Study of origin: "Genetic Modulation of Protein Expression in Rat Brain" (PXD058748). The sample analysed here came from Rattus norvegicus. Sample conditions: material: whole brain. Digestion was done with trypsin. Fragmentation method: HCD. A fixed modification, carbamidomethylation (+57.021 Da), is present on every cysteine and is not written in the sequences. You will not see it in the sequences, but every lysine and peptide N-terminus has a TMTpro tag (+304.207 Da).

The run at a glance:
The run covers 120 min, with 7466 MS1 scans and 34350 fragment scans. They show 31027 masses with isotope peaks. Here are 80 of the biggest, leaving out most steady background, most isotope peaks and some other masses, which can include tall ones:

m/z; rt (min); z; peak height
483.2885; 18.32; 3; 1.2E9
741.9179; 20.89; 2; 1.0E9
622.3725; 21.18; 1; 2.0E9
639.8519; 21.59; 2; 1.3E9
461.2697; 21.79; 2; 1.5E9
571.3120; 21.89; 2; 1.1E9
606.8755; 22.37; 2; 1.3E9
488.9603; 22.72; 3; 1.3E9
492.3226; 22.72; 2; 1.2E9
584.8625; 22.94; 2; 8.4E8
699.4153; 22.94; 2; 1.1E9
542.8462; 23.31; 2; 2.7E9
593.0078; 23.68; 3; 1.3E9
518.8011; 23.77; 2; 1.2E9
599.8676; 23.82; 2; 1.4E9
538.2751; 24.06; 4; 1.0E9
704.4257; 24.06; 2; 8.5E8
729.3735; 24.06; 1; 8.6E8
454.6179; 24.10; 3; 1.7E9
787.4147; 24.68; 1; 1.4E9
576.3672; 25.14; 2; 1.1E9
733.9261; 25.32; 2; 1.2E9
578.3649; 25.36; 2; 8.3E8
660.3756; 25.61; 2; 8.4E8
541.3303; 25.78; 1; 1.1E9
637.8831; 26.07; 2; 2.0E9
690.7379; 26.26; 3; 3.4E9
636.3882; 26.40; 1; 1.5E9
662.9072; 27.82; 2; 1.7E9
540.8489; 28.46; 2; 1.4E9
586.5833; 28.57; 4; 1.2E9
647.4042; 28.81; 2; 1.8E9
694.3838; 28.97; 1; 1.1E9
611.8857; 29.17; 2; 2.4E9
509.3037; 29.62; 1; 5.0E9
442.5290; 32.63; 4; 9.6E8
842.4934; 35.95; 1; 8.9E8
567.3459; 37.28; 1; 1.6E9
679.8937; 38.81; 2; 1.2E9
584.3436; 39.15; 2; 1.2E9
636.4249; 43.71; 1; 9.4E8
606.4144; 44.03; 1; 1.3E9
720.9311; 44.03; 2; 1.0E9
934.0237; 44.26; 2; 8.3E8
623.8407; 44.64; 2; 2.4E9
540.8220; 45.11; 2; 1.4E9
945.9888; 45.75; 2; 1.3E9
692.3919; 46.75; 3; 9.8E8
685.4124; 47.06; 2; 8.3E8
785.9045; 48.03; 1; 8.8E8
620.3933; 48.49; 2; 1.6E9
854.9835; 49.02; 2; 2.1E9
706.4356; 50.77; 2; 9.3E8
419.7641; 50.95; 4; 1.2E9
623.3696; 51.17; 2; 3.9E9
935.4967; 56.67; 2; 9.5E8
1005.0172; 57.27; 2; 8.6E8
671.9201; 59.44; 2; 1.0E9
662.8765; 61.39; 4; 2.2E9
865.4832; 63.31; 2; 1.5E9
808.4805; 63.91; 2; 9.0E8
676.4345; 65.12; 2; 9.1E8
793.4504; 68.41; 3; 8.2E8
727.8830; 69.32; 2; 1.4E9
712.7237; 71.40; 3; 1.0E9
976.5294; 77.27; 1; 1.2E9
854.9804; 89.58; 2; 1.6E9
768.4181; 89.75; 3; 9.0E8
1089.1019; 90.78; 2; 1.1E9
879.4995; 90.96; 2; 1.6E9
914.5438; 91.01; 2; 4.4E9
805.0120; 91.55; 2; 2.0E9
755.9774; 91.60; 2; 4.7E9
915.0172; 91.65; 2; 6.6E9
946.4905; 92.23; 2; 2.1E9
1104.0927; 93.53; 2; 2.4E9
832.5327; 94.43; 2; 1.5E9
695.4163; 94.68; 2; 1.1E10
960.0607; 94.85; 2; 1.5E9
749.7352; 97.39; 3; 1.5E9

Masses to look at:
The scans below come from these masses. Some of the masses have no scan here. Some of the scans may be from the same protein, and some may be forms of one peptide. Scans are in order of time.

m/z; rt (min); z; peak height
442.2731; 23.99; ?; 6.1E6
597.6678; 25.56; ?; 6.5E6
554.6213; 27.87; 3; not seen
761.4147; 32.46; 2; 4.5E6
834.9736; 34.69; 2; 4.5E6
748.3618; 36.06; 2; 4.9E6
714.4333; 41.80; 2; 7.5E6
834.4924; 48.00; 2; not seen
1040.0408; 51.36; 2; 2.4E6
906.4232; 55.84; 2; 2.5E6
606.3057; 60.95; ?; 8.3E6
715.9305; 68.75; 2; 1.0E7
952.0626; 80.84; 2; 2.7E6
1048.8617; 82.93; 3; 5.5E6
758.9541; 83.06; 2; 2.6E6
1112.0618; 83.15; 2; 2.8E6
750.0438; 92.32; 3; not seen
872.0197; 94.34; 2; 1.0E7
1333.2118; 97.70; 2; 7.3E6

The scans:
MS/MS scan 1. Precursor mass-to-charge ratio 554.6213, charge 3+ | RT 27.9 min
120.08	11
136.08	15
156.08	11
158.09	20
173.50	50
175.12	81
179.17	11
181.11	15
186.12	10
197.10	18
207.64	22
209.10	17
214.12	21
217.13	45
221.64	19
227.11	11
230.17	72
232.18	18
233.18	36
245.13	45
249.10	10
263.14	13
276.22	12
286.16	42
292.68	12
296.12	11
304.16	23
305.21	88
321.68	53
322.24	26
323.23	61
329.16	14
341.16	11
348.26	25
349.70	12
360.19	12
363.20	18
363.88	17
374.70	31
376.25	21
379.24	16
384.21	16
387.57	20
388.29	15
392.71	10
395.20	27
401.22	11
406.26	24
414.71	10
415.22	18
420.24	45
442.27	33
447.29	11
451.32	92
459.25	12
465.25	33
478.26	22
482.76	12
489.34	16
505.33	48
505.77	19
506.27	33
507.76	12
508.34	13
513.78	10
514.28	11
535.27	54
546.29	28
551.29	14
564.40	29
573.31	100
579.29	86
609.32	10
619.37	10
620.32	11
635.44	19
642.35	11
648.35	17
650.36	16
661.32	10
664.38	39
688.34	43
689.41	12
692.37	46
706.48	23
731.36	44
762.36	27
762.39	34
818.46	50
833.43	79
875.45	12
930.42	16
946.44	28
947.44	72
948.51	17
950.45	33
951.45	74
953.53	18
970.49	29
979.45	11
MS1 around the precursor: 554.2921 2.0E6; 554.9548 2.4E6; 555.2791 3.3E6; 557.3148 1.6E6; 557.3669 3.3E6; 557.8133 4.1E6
Explained peaks:
- y1+, 175.12
- y4+, 535.27
- y5+, 648.35
- y6+, 762.39
- y7+, 833.43
- y8+, 970.49
- b1+, 465.25
- b2+, 579.29
- b3+, 692.37
- b4++, 415.22
- b6++, 507.76
- y1-NH3+, 158.09
- a2+, 551.29
- a3+, 664.38
- whole tag, 305.21
Leading candidate: CNLHANLCTVR [firm, 99%]
From: Netrin G2 (Ntng2, A0A8I5ZVI0)

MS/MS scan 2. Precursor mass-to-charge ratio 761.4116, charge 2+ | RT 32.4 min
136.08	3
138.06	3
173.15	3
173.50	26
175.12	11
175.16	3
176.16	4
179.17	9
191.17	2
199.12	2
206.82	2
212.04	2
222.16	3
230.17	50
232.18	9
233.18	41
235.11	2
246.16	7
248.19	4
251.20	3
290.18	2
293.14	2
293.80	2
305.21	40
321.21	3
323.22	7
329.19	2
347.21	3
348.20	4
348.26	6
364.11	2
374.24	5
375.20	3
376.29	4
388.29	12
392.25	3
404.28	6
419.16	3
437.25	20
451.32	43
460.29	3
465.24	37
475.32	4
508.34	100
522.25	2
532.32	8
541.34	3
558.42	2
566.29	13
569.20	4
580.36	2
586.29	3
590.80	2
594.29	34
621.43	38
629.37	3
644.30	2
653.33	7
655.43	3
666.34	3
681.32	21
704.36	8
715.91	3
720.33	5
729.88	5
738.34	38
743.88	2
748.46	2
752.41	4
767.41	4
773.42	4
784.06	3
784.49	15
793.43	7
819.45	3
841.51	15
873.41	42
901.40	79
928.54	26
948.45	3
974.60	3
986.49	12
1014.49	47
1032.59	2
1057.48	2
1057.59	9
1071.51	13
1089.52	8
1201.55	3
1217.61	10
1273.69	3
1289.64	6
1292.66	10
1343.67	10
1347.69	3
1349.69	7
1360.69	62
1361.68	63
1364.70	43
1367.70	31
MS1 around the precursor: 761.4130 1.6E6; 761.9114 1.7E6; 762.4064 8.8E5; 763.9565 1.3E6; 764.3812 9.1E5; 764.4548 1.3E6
Explained peaks:
- y1+, 451.32
- y2+, 508.34
- y3+, 621.43
- y4+, 784.49
- y5+, 841.51
- y6+, 928.54
- y7+, 1057.59
- b1+, 465.24
- b2+, 594.29
- b3+, 681.32
- b4+, 738.34
- b5+, 901.40
- b6+, 1014.49
- b7+, 1071.51
- b4-H2O+, 720.33
- a1+, 437.25
- a2+, 566.29
- a3+, 653.33
- a5+, 873.41
- a6+, 986.49
- parent-H2O++, 752.41
- Imm-Y, 136.08
- whole tag, 305.21
Leading candidate: CESGYIGK [firm, 99%]
From: Integrin beta (Itgb2, A0A9K3Y824)

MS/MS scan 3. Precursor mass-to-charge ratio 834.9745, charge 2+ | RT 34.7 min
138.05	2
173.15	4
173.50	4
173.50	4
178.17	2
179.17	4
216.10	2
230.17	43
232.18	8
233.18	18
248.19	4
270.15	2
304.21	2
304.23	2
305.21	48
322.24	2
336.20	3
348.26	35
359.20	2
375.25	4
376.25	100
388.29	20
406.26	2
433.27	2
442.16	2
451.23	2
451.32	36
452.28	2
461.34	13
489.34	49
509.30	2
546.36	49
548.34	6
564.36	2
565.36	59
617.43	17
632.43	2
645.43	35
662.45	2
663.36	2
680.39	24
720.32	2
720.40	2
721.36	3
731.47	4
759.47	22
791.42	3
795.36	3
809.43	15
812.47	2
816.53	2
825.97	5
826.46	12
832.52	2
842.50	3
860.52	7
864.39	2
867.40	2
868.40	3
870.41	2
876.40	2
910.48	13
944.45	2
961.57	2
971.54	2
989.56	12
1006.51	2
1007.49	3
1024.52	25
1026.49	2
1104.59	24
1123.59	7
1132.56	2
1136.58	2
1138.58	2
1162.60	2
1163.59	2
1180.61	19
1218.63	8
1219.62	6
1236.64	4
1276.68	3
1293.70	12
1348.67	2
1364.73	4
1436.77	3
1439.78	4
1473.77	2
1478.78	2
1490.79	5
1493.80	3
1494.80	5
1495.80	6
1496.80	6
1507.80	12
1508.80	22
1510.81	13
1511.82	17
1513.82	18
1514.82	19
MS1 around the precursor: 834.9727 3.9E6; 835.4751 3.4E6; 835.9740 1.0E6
Explained peaks:
- y1+, 451.32
- y2+, 565.36
- y3+, 680.39
- y4+, 809.43
- y5+, 910.48
- y6+, 1024.52
- y7+, 1123.59
- y8+, 1180.61
- y9+, 1293.70
- b1+, 376.25
- b2+, 489.34
- b3+, 546.36
- b4+, 645.43
- b5+, 759.47
- b6+, 860.52
- b7+, 989.56
- b8+, 1104.59
- b9+, 1218.63
- y2-NH3+, 548.34
- y3-NH3+, 663.36
- y4-H2O+, 791.42
- y6-H2O+, 1006.51
- y6-NH3+, 1007.49
- y8-H2O+, 1162.60
- y8-NH3+, 1163.59
- y9-NH3+, 1276.68
- b6-H2O+, 842.50
- b7-H2O+, 971.54
- a1+, 348.26
- a2+, 461.34
- a4+, 617.43
- a5+, 731.47
- a6+, 832.52
- a7+, 961.57
- parent-H2O++, 825.97
- parent-NH3++, 826.46
- int(NT), 216.10
- whole tag, 305.21
Leading candidate: ALGVNTEDNK [firm, 99%]
From: Kalirin (Kalrn, P97924)

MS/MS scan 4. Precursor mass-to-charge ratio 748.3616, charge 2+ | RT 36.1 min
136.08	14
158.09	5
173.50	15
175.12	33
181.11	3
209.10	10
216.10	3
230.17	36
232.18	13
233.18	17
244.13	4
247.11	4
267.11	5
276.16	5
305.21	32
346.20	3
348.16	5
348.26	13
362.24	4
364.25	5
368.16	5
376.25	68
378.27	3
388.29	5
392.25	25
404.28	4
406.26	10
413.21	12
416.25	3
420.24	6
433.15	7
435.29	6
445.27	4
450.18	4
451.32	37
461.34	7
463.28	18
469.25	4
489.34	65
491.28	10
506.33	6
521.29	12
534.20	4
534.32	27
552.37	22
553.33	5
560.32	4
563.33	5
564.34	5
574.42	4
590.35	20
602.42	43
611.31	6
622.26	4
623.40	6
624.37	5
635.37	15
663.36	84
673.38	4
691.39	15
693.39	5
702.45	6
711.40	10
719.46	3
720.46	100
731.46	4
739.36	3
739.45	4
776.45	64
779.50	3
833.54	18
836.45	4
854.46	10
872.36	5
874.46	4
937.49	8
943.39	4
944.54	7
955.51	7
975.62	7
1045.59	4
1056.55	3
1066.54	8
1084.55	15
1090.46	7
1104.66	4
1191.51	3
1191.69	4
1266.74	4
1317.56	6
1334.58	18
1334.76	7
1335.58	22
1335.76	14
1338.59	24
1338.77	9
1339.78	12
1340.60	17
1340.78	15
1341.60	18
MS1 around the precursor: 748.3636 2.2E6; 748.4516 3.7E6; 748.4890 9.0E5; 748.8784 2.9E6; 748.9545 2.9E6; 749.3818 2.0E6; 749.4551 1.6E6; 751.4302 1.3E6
Explained peaks:
- y1+, 175.12
- y3+, 450.18
- y5+, 622.26
- y7+, 872.36
- y8+, 943.39
- y9+, 1090.46
- b1+, 406.26
- b2+, 553.33
- b3+, 624.37
- b4+, 711.40
- b5+, 874.46
- y1-NH3+, 158.09
- y3-NH3+, 433.15
- y4-NH3+, 534.20
- b4-H2O+, 693.39
- a1+, 378.27
- parent-H2O++, 739.36
- Imm-Y, 136.08
- whole tag, 305.21
Leading candidate: TFASYATCDR [good, 90%]
From: NAD(+) hydrolase SARM1 (Sarm1, D3ZUM2)

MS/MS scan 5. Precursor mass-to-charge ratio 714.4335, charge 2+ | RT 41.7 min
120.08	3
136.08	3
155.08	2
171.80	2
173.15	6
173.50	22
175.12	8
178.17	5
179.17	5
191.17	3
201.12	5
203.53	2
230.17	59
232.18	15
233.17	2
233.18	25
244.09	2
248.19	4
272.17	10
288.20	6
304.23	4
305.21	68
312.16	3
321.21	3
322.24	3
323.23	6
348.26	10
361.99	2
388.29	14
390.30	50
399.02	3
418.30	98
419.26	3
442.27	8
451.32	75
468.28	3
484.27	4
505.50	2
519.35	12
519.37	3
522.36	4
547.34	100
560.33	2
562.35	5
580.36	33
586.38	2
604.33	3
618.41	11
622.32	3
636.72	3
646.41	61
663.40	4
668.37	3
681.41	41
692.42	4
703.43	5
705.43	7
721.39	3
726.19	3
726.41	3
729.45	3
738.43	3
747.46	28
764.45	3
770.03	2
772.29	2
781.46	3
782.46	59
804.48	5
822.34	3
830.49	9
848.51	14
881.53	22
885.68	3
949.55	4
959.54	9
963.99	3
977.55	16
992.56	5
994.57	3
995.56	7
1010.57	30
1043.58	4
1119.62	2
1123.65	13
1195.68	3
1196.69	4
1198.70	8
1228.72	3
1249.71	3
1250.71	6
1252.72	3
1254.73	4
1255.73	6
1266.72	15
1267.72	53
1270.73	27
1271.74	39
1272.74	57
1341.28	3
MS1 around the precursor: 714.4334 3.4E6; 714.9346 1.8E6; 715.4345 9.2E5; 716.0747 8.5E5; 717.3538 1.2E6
Explained peaks:
- y1+, 451.32
- y2+, 580.36
- y3+, 681.41
- y4+, 782.46
- y5+, 881.53
- y6+, 1010.57
- b1+, 418.30
- b2+, 547.34
- b3+, 646.41
- b4+, 747.46
- b5+, 848.51
- b6+, 977.55
- y2-H2O+, 562.35
- y3-H2O+, 663.40
- y4-H2O+, 764.45
- y6-H2O+, 992.56
- b4-H2O+, 729.45
- b5-H2O+, 830.49
- b6-H2O+, 959.54
- a1+, 390.30
- a2+, 519.35
- a3+, 618.41
- a6+, 949.55
- parent-H2O++, 705.43
- int(VT), 201.12
- whole tag, 305.21
Leading candidate: IEVTTEK [firm, 99%]
From: Inter-alpha-trypsin inhibitor heavy chain H3 (Itih3, Q63416)

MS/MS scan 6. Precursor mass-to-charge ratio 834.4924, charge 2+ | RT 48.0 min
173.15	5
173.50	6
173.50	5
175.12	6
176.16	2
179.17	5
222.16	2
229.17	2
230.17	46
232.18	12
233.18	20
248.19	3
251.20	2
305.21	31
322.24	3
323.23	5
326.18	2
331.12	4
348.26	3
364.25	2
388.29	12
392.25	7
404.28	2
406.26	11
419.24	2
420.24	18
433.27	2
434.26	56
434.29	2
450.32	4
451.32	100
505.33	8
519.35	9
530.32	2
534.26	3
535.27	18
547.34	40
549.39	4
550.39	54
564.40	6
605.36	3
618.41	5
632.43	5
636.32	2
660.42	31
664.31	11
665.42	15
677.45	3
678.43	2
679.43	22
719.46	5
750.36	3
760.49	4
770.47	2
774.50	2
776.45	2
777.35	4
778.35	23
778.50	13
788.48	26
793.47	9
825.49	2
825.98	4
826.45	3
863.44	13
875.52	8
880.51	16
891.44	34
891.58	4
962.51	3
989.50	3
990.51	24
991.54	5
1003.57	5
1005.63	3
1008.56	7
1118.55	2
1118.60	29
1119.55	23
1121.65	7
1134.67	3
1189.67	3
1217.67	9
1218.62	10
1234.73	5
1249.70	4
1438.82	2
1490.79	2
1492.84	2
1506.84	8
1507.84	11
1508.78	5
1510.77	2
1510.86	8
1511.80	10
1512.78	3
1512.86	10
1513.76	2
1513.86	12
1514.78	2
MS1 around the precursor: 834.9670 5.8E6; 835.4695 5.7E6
Explained peaks:
- y1+, 451.32
- y2+, 550.39
- y3+, 665.42
- y4+, 793.47
- y5+, 880.51
- y6+, 1008.56
- y7+, 1121.65
- y8+, 1234.73
- b1+, 434.26
- b2+, 547.34
- b3+, 660.42
- b4+, 788.48
- b5+, 875.52
- b6+, 1003.57
- b7+, 1118.60
- b8+, 1217.67
- y1-NH3+, 434.29
- y4-NH3+, 776.45
- y6-NH3+, 991.54
- b4-H2O+, 770.47
- a1+, 406.26
- a2+, 519.35
- a3+, 632.43
- a4+, 760.49
- a8+, 1189.67
- parent-H2O++, 825.49
- parent-NH3++, 825.98
- int(SQD), 331.12
- whole tag, 305.21
Leading candidate: ELLQSQDVK [firm, 99%]
From: Cap binding complex dependent translation initiation factor (Ctif, D3ZD47)

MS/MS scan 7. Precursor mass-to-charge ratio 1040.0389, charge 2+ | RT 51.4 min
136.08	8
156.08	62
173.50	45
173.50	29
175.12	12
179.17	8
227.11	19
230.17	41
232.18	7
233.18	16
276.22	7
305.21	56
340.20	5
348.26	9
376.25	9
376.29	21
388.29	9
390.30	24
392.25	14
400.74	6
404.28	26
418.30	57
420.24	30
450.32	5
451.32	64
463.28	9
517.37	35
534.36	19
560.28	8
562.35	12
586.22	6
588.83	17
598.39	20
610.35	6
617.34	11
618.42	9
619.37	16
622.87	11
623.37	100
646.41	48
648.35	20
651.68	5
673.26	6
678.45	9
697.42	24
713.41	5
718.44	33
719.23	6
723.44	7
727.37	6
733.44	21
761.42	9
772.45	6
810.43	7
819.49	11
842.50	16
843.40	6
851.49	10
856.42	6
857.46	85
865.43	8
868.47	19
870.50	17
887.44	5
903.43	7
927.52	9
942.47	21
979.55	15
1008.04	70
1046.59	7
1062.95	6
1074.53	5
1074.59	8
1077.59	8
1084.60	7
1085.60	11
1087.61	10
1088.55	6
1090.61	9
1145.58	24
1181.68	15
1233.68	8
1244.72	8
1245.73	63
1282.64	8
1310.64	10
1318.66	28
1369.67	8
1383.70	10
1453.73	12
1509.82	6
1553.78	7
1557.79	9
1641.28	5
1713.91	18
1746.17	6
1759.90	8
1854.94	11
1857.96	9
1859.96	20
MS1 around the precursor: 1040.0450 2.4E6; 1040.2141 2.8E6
Explained peaks:
- y1+, 451.32
- y3+, 761.42
- b1+, 418.30
- b2+, 517.37
- b3+, 646.41
- b4+, 733.44
- b5+, 870.50
- b6+, 927.52
- b7+, 1074.59
- b9+, 1318.66
- y2-CH4SO+, 534.36
- y3-CH4SO+, 697.42
- y6-CH4SO+, 1088.55
- y7-CH4SO+, 1145.58
- y8-CH4SO+, 1282.64
- y9-CH4SO+, 1369.67
- a1+, 390.30
- a3+, 618.42
- a5+, 842.50
- a7+, 1046.59
- parent-CH4SO++, 1008.04
- Imm-Y, 136.08
- whole tag, 305.21
Leading candidate: LVESHGFEDYM(+15.99)K [firm, 99%]
From: Fatty acid-binding protein 5 (Fabp5, P55053)

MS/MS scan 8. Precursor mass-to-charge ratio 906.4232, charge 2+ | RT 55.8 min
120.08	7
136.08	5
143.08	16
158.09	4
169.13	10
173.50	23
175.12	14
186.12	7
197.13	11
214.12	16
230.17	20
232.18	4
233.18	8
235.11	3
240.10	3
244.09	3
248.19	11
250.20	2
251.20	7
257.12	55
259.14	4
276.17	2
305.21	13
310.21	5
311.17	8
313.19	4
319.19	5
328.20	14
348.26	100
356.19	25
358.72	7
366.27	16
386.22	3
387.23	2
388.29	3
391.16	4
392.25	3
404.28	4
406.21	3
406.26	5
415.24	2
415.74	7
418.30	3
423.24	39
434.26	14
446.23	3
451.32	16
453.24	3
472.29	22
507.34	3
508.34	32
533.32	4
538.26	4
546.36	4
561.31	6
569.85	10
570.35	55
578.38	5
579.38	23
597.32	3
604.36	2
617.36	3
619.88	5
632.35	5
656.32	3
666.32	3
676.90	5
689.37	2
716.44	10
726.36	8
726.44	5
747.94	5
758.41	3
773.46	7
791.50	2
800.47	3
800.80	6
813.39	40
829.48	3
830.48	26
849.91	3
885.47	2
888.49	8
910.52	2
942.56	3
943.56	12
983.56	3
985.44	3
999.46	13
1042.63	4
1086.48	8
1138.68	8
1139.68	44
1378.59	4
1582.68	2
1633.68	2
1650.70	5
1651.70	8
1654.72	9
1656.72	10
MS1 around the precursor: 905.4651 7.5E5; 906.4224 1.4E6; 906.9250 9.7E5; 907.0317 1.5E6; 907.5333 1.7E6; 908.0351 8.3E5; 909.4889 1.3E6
Explained peaks:
- y1+, 175.12
- y2+, 276.17
- y3+, 423.24
- y4+, 538.26
- y5+, 666.32
- y6+, 813.39
- y8+, 985.44
- y9+, 1086.48
- y11+, 1378.59
- b1+, 434.26
- b2+, 597.32
- b3+, 726.36
- b6+, 999.46
- y1-NH3+, 158.09
- y2-NH3+, 259.14
- y3-NH3+, 406.21
- a1+, 406.26
- Imm-F, 120.08
- Imm-Y, 136.08
- whole tag, 305.21
Leading candidate: EYETGDFQDFTR [firm, 99%]
From: Synergin, gamma (Synrg, A0A0G2JZ76)

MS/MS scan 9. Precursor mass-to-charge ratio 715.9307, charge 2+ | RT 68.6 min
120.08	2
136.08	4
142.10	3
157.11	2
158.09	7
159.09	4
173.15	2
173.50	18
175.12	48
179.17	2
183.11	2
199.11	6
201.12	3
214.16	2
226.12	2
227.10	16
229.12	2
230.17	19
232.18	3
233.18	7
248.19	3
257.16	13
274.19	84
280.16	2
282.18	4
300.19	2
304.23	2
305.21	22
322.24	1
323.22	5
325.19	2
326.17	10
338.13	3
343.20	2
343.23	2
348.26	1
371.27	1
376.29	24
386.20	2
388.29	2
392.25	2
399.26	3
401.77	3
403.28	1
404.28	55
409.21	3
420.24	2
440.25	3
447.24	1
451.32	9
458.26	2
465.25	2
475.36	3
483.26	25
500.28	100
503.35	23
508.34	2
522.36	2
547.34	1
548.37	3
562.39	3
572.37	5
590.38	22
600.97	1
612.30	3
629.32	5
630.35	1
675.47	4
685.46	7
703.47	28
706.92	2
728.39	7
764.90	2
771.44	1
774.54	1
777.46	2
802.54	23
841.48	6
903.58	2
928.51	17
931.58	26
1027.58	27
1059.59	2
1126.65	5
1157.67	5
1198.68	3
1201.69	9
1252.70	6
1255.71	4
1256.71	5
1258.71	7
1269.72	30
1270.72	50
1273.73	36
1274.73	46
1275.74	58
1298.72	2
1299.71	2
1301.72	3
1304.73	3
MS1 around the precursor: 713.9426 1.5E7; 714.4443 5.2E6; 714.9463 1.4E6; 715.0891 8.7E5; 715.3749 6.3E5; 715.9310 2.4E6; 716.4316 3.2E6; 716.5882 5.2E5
Explained peaks:
- y1+, 175.12
- y2+, 274.19
- y4+, 500.28
- y5+, 629.32
- y6+, 728.39
- y7+, 841.48
- y8+, 928.51
- y9+, 1027.58
- b1+, 404.28
- b2+, 503.35
- b3+, 590.38
- b4+, 703.47
- b5+, 802.54
- b6+, 931.58
- b8+, 1157.67
- y1-H2O+, 157.11
- y1-NH3+, 158.09
- y2-NH3+, 257.16
- y3-NH3+, 386.20
- y4-NH3+, 483.26
- y5-NH3+, 612.30
- b3-H2O+, 572.37
- b4-H2O+, 685.46
- a1+, 376.29
- a2+, 475.36
- a3+, 562.39
- a4+, 675.47
- a5+, 774.54
- a6+, 903.58
- parent-H2O++, 706.92
- int(SL-H2O), 183.11
- int(EP-CO), 199.11
- int(SL), 201.12
- int(EP), 227.10
- int(VE), 229.12
- int(VSL-H2O), 282.18
- int(VSL), 300.19
- int(VEP), 326.17
- int(VSLV), 399.26
- whole tag, 305.21
Leading candidate: VVSLVEPEVR [firm, 99%]
From: NT-3 growth factor receptor (Ntrk3, Q03351)

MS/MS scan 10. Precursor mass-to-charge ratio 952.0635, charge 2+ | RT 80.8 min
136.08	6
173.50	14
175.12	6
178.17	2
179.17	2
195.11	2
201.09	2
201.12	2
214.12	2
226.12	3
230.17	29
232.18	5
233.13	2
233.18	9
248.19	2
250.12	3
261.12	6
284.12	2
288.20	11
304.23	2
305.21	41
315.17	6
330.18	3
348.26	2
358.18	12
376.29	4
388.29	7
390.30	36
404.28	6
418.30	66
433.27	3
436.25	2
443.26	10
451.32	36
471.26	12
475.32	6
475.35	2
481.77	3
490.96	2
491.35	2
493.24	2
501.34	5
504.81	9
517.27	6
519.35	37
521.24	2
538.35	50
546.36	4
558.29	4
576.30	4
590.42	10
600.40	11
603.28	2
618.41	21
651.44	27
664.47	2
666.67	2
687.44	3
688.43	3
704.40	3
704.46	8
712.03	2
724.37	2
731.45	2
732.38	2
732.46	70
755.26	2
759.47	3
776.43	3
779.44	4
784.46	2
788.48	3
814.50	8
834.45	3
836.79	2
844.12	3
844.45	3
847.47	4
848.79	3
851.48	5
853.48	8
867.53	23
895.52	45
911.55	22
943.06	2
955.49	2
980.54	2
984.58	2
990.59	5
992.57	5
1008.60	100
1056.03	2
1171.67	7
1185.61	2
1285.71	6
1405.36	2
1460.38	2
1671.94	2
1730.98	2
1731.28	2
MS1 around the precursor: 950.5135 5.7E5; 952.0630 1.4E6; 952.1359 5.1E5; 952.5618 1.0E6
Explained peaks:
- y1+, 451.32
- y2+, 538.35
- y3+, 651.44
- y4+, 814.50
- y5+, 911.55
- y6+, 1008.60
- y6++, 504.81
- y7+, 1171.67
- y8+, 1285.71
- b1+, 418.30
- b2+, 519.35
- b3+, 618.41
- b4+, 732.46
- b5+, 895.52
- b6+, 992.57
- y6-H2O+, 990.59
- b2-H2O+, 501.34
- b3-H2O+, 600.40
- a1+, 390.30
- a2+, 491.35
- a3+, 590.42
- a4+, 704.46
- a5+, 867.53
- parent-H2O++, 943.06
- int(PP), 195.11
- int(TV), 201.12
- int(VN), 214.12
- int(YP-CO), 233.13
- int(YP), 261.12
- int(TVN), 315.17
- int(YPP), 358.18
- int(PPYI), 471.26
- int(YPPY), 521.24
- int(PPYIS), 558.29
- Imm-Y, 136.08
- whole tag, 305.21
Leading candidate: ITVNYPPYISK [firm, 99%]
From: Opioid-binding protein/cell adhesion molecule (Opcml, P32736)

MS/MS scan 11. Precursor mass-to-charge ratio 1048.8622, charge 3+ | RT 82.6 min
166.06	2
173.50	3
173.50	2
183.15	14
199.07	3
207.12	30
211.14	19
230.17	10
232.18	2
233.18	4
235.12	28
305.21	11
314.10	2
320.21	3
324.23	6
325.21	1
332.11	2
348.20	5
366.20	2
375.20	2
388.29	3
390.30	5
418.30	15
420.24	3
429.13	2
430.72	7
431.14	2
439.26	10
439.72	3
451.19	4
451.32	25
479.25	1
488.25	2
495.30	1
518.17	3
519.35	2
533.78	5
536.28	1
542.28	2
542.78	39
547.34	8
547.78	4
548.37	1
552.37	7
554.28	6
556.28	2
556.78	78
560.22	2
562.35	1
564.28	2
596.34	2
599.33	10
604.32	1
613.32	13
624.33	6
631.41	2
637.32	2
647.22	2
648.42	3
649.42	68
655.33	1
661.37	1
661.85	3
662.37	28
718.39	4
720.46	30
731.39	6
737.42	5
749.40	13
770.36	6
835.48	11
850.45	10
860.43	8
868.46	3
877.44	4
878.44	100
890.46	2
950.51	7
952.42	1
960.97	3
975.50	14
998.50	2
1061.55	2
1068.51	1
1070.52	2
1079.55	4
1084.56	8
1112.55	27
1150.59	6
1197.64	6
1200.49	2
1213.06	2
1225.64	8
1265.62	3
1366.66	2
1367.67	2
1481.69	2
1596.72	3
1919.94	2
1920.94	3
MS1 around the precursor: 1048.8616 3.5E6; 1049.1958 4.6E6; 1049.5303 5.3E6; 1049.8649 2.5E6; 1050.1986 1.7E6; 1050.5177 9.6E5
Explained peaks:
- y1+, 451.32
- y2+, 552.37
- y3+, 649.42
- y3++, 325.21
- y4+, 720.46
- y5+, 835.48
- y6+, 950.51
- y7+, 1079.55
- y8+, 1150.59
- y9+, 1265.62
- y10+, 1366.66
- y11+, 1481.69
- y12+, 1596.72
- y15+, 1919.94
- b1+, 418.30
- b2+, 547.34
- b3+, 662.37
- b4+, 749.40
- b5+, 878.44
- b6+, 975.50
- b7+, 1112.55
- b7++, 556.78
- b8+, 1225.64
- b8++, 613.32
- b9++, 661.85
- b10++, 718.39
- b19++, 1213.06
- y3-H2O+, 631.41
- y7-H2O+, 1061.55
- b4-H2O+, 731.39
- b5-H2O+, 860.43
- b7-H2O++, 547.78
- b8-H2O++, 604.32
- a1+, 390.30
- a2+, 519.35
- a5+, 850.45
- a7+, 1084.56
- a8+, 1197.64
- int(IP-CO), 183.15
- int(PH-CO), 207.12
- int(IP), 211.14
- int(PH), 235.12
- int(EDS-H2O), 314.10
- int(IPL), 324.23
- int(EDS), 332.11
- int(PHI), 348.20
- int(DAED), 431.14
- int(PLID), 439.26
- int(SEPH), 451.19
- int(PLIDD), 554.28
- int(PLIDDT), 655.33
- whole tag, 305.21
- y10+ isotope, 1367.67
- y15+ isotope, 1920.94
Leading candidate: IEDSEPHIPLIDDTDAEDDAPTK [firm, 99%]
From: Calcium-transporting ATPase (Atp2b1, A6IG74)

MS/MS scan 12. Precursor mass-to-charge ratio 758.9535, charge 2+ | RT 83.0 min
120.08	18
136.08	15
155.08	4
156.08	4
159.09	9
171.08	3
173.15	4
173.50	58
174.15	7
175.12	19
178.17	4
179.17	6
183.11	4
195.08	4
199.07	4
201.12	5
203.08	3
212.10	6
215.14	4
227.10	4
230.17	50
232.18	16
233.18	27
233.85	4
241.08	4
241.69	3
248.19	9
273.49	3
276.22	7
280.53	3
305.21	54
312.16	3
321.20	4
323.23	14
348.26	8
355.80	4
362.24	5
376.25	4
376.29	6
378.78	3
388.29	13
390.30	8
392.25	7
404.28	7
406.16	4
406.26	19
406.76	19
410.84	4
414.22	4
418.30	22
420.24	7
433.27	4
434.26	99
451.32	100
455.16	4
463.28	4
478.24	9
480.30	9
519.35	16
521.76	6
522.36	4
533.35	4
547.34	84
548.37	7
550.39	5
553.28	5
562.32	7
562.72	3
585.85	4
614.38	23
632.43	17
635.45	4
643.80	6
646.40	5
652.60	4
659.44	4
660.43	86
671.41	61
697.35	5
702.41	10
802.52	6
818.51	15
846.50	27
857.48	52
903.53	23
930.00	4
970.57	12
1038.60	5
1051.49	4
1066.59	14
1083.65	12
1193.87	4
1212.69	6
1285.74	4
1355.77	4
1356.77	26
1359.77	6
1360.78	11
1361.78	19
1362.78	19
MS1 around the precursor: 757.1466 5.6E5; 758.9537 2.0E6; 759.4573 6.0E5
Explained peaks:
- y1+, 451.32
- y2+, 614.38
- y3+, 671.41
- y4+, 857.48
- y5+, 970.57
- y6+, 1083.65
- b1+, 434.26
- b2+, 547.34
- b3+, 660.43
- b4+, 846.50
- b5+, 903.53
- b6+, 1066.59
- a1+, 406.26
- a2+, 519.35
- a3+, 632.43
- a4+, 818.51
- a6+, 1038.60
- Imm-Y, 136.08
- Imm-W, 159.09
- whole tag, 305.21
Leading candidate: ELLWGYK [firm, 99%]
From: Lysosome membrane protein 2 (Scarb2, P27615) (or a close relative)

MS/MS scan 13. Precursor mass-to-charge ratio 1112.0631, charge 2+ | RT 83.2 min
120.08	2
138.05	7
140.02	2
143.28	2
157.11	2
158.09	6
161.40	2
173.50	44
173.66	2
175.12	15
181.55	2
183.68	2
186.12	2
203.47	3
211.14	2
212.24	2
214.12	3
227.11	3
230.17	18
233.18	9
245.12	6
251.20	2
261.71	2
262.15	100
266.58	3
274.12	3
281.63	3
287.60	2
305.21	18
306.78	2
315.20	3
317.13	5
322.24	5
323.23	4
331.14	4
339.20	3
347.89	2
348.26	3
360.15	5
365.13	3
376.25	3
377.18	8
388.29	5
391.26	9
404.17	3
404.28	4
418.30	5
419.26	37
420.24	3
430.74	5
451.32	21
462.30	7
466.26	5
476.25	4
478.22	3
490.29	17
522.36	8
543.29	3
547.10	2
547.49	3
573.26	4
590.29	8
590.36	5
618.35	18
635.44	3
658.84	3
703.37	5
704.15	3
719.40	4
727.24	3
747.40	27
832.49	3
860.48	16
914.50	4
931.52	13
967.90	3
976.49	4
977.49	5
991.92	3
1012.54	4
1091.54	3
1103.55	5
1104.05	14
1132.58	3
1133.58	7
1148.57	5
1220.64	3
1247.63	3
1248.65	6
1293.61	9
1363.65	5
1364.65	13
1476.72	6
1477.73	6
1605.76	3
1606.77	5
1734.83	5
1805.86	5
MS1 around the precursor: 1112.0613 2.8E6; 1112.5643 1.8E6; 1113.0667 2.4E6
Explained peaks:
- y1+, 175.12
- y2+, 262.15
- y3+, 377.18
- y4+, 476.25
- y5+, 590.29
- y6+, 703.37
- y8+, 976.49
- y10+, 1132.58
- y12+, 1363.65
- y13+, 1476.72
- y14+, 1605.76
- b1+, 419.26
- b2+, 490.29
- b3+, 618.35
- b4+, 747.40
- b5+, 860.48
- b6+, 931.52
- b7+, 1091.54
- b8+, 1148.57
- b9+, 1247.63
- y1-H2O+, 157.11
- y1-NH3+, 158.09
- y2-NH3+, 245.12
- y3-NH3+, 360.15
- y5-NH3+, 573.26
- b6-NH3+, 914.50
- a1+, 391.26
- a2+, 462.30
- a3+, 590.36
- a4+, 719.40
- a5+, 832.49
- parent-NH3++, 1103.55
- int(NV-CO), 186.12
- int(NV), 214.12
- int(CL), 274.12
- int(CGV), 317.13
- whole tag, 305.21
- y13+ isotope, 1477.73
- y14+ isotope, 1606.77
Leading candidate: NAQELACGVCLLNVDSR [firm, 99%]
From: Synergin, gamma (Synrg, A0A0G2JZ76)

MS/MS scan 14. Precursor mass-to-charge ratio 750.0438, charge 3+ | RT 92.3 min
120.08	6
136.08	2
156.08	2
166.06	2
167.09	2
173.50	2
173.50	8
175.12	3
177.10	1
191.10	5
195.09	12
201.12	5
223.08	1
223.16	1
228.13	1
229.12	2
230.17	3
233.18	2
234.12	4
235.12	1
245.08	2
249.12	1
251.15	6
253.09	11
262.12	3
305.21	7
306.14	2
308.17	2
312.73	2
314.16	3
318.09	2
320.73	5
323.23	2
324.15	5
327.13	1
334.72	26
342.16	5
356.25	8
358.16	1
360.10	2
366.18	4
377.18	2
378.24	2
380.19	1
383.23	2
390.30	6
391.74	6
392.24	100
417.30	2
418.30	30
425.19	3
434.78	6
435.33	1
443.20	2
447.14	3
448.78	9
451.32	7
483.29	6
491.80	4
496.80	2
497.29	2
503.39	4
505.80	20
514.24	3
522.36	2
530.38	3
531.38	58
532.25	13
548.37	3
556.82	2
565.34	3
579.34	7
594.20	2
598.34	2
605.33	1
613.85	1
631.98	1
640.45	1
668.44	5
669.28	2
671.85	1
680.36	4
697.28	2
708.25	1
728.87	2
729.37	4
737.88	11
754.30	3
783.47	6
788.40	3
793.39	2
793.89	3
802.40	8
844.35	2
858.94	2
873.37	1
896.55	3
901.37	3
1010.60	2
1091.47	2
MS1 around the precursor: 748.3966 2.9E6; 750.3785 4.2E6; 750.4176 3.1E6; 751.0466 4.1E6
Explained peaks:
- y2+, 191.10
- y5+, 532.25
- y10+, 1091.47
- b1+, 418.30
- b2+, 531.38
- b3+, 668.44
- b3++, 334.72
- b4+, 783.47
- b4++, 392.24
- b5+, 896.55
- b5++, 448.78
- b6+, 1010.60
- b6++, 505.80
- b7++, 579.34
- b9++, 680.36
- b10++, 737.88
- b11++, 802.40
- b12++, 858.94
- y4-H2O+, 377.18
- y5-H2O+, 514.24
- b4-H2O++, 383.23
- b6-H2O++, 496.80
- b6-NH3++, 497.29
- b8-H2O++, 613.85
- b9-NH3++, 671.85
- b10-H2O++, 728.87
- b10-NH3++, 729.37
- b11-H2O++, 793.39
- b11-NH3++, 793.89
- a1+, 390.30
- a2+, 503.39
- a3+, 640.45
- int(HG-CO), 167.09
- int(HG), 195.09
- int(DL-CO), 201.12
- int(LH-CO), 223.16
- int(LN), 228.13
- int(DL), 229.12
- int(NF-CO), 234.12
- int(DE), 245.08
- int(FT), 249.12
- int(LH), 251.15
- int(HD), 253.09
- int(NF), 262.12
- int(GFT), 306.14
- int(IHG), 308.17
- int(SDD), 318.09
- int(HGF), 342.16
- int(DEI), 358.16
- int(DDE), 360.10
- int(LHD), 366.18
- int(EIH), 380.19
- int(HGFT), 443.20
- int(SDDE), 447.14
- Imm-F, 120.08
- whole tag, 305.21
Leading candidate: LLHDLNFSDDEIHGFTA [firm, 99%]
From: Cytochrome b5 reductase 4 (Cyb5r4, Q68EJ0)

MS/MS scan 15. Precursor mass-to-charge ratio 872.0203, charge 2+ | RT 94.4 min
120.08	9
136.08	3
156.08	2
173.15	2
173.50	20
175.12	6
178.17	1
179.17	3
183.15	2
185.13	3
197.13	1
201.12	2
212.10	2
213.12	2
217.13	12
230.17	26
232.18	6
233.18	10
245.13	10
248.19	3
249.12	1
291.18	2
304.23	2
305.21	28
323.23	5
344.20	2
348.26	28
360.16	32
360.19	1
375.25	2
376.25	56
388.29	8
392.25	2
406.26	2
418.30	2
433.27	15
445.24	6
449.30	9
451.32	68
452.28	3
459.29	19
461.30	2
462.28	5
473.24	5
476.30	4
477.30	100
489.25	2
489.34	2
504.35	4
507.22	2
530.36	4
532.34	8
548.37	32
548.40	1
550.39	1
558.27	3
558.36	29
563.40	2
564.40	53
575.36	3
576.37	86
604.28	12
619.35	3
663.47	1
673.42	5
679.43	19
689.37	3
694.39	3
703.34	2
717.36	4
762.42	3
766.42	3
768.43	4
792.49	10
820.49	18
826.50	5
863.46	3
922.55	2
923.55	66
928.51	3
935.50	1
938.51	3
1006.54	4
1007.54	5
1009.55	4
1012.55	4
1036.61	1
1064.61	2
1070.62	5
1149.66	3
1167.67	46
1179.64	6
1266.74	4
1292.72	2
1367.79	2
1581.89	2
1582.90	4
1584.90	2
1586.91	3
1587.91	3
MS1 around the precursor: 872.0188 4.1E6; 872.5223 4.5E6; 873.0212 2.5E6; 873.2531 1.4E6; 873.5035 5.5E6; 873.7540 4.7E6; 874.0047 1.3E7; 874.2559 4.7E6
Explained peaks:
- y1+, 451.32
- y2+, 564.40
- y3+, 679.43
- y4+, 826.50
- y5+, 923.55
- y5++, 462.28
- y6+, 1070.62
- y7+, 1167.67
- y8+, 1266.74
- y9+, 1367.79
- b1+, 376.25
- b2+, 477.30
- b3+, 576.37
- b4+, 673.42
- b5+, 820.49
- b7+, 1064.61
- b8+, 1179.64
- b9+, 1292.72
- y7-H2O+, 1149.66
- b2-H2O+, 459.29
- b3-H2O+, 558.36
- a1+, 348.26
- a2+, 449.30
- a3+, 548.37
- a5+, 792.49
- a7+, 1036.61
- int(VP), 197.13
- int(TV), 201.12
- int(PF-CO), 217.13
- int(PF), 245.13
- int(VPF), 344.20
- int(PFD), 360.16
- int(TVPF), 445.24
- int(PFDI), 473.24
- int(PFPF), 489.25
- int(FPFD), 507.22
- int(PFPFD), 604.28
- int(PFPFDI), 717.36
- Imm-F, 120.08
- whole tag, 305.21
Leading candidate: ATVPFPFDIK [firm, 99%]
From: Leucine rich repeat neuronal 6A, isoform CRA_a (Lingo1, A6J4R0)

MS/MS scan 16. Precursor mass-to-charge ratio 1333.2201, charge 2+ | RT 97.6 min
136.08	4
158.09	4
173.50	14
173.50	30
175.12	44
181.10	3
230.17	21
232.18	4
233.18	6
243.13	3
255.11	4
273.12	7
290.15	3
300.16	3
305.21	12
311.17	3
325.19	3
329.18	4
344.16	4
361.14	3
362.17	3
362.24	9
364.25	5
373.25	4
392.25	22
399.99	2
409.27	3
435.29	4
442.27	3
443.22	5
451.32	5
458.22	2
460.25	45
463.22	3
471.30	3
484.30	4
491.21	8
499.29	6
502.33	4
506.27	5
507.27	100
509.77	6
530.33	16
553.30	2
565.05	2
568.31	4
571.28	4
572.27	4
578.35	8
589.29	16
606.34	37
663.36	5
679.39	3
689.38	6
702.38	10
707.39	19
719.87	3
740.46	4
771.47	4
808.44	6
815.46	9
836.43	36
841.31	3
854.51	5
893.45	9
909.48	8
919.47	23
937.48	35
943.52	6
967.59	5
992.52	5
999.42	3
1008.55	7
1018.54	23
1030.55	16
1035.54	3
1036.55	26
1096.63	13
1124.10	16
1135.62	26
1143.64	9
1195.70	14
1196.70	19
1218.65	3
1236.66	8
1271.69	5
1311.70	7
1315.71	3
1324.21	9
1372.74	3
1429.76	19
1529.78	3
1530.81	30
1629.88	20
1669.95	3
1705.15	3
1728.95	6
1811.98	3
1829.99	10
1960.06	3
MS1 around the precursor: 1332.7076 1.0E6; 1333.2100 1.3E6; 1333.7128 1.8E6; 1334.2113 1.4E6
Explained peaks:
- y1+, 175.12
- y2+, 290.15
- y4+, 460.25
- y5+, 589.29
- y6+, 702.38
- y7+, 815.46
- y8+, 943.52
- y9+, 1030.55
- y10+, 1143.64
- y11+, 1271.69
- y12+, 1372.74
- y13+, 1429.76
- y14+, 1530.81
- y15+, 1629.88
- y16+, 1728.95
- y17+, 1829.99
- b1+, 392.25
- b2+, 507.27
- b3+, 606.34
- b4+, 707.39
- b5+, 836.43
- b6+, 937.48
- b7+, 1036.55
- b8+, 1135.62
- b9+, 1236.66
- y1-NH3+, 158.09
- y2-NH3+, 273.12
- y4-NH3+, 443.22
- y5-H2O+, 571.28
- y5-NH3+, 572.27
- y17-H2O+, 1811.98
- b4-H2O+, 689.38
- b6-H2O+, 919.47
- b7-H2O+, 1018.54
- b9-H2O+, 1218.65
- a1+, 364.25
- a3+, 578.35
- a4+, 679.39
- a5+, 808.44
- a6+, 909.48
- a7+, 1008.55
- parent-H2O++, 1324.21
- int(IE), 243.13
- int(IEG), 300.16
- int(QLS-H2O), 311.17
- int(QLS), 329.18
- int(LSQL), 442.27
- whole tag, 305.21
Leading candidate: SDVTETVVTGTQLSQLIEGLDR [firm, 99%]
From: Neogenin (Neo1, P97603)

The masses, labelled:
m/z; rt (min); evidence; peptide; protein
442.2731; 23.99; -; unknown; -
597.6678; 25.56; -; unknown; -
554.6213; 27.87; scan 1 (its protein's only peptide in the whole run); CNLHANLCTVR; Ntng2 (rests on one peptide)
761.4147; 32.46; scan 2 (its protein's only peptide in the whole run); CESGYIGK; Itgb2 (rests on one peptide)
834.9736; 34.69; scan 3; ALGVNTEDNK; Kalrn
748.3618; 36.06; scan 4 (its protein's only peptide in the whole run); TFASYATCDR; Sarm1 (rests on one peptide)
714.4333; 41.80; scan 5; IEVTTEK; Itih3
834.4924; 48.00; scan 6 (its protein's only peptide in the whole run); ELLQSQDVK; Ctif (rests on one peptide)
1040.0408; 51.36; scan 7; LVESHGFEDYM(+15.99)K; Fabp5
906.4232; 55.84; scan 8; EYETGDFQDFTR; Synrg
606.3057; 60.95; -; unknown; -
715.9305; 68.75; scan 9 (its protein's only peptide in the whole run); VVSLVEPEVR; Ntrk3 (rests on one peptide)
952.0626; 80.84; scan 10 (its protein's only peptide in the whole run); ITVNYPPYISK; Opcml (rests on one peptide)
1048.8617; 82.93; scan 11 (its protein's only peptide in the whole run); IEDSEPHIPLIDDTDAEDDAPTK; Atp2b1 (rests on one peptide)
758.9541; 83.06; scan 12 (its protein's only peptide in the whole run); ELLWGYK; Scarb2 (or a close relative) (rests on one peptide)
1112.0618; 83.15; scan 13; NAQELACGVCLLNVDSR; Synrg
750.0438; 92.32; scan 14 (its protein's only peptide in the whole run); LLHDLNFSDDEIHGFTA; Cyb5r4 (rests on one peptide)
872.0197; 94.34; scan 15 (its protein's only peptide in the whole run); ATVPFPFDIK; Lingo1 (rests on one peptide)
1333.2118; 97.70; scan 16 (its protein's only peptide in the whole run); SDVTETVVTGTQLSQLIEGLDR; Neo1 (rests on one peptide)

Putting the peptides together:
- Scans 8 and 13: 2 peptides of Synergin, gamma (Synrg, A0A0G2JZ76). These scans cover residues 994-1005 and 1256-1272 of its 1329 residues.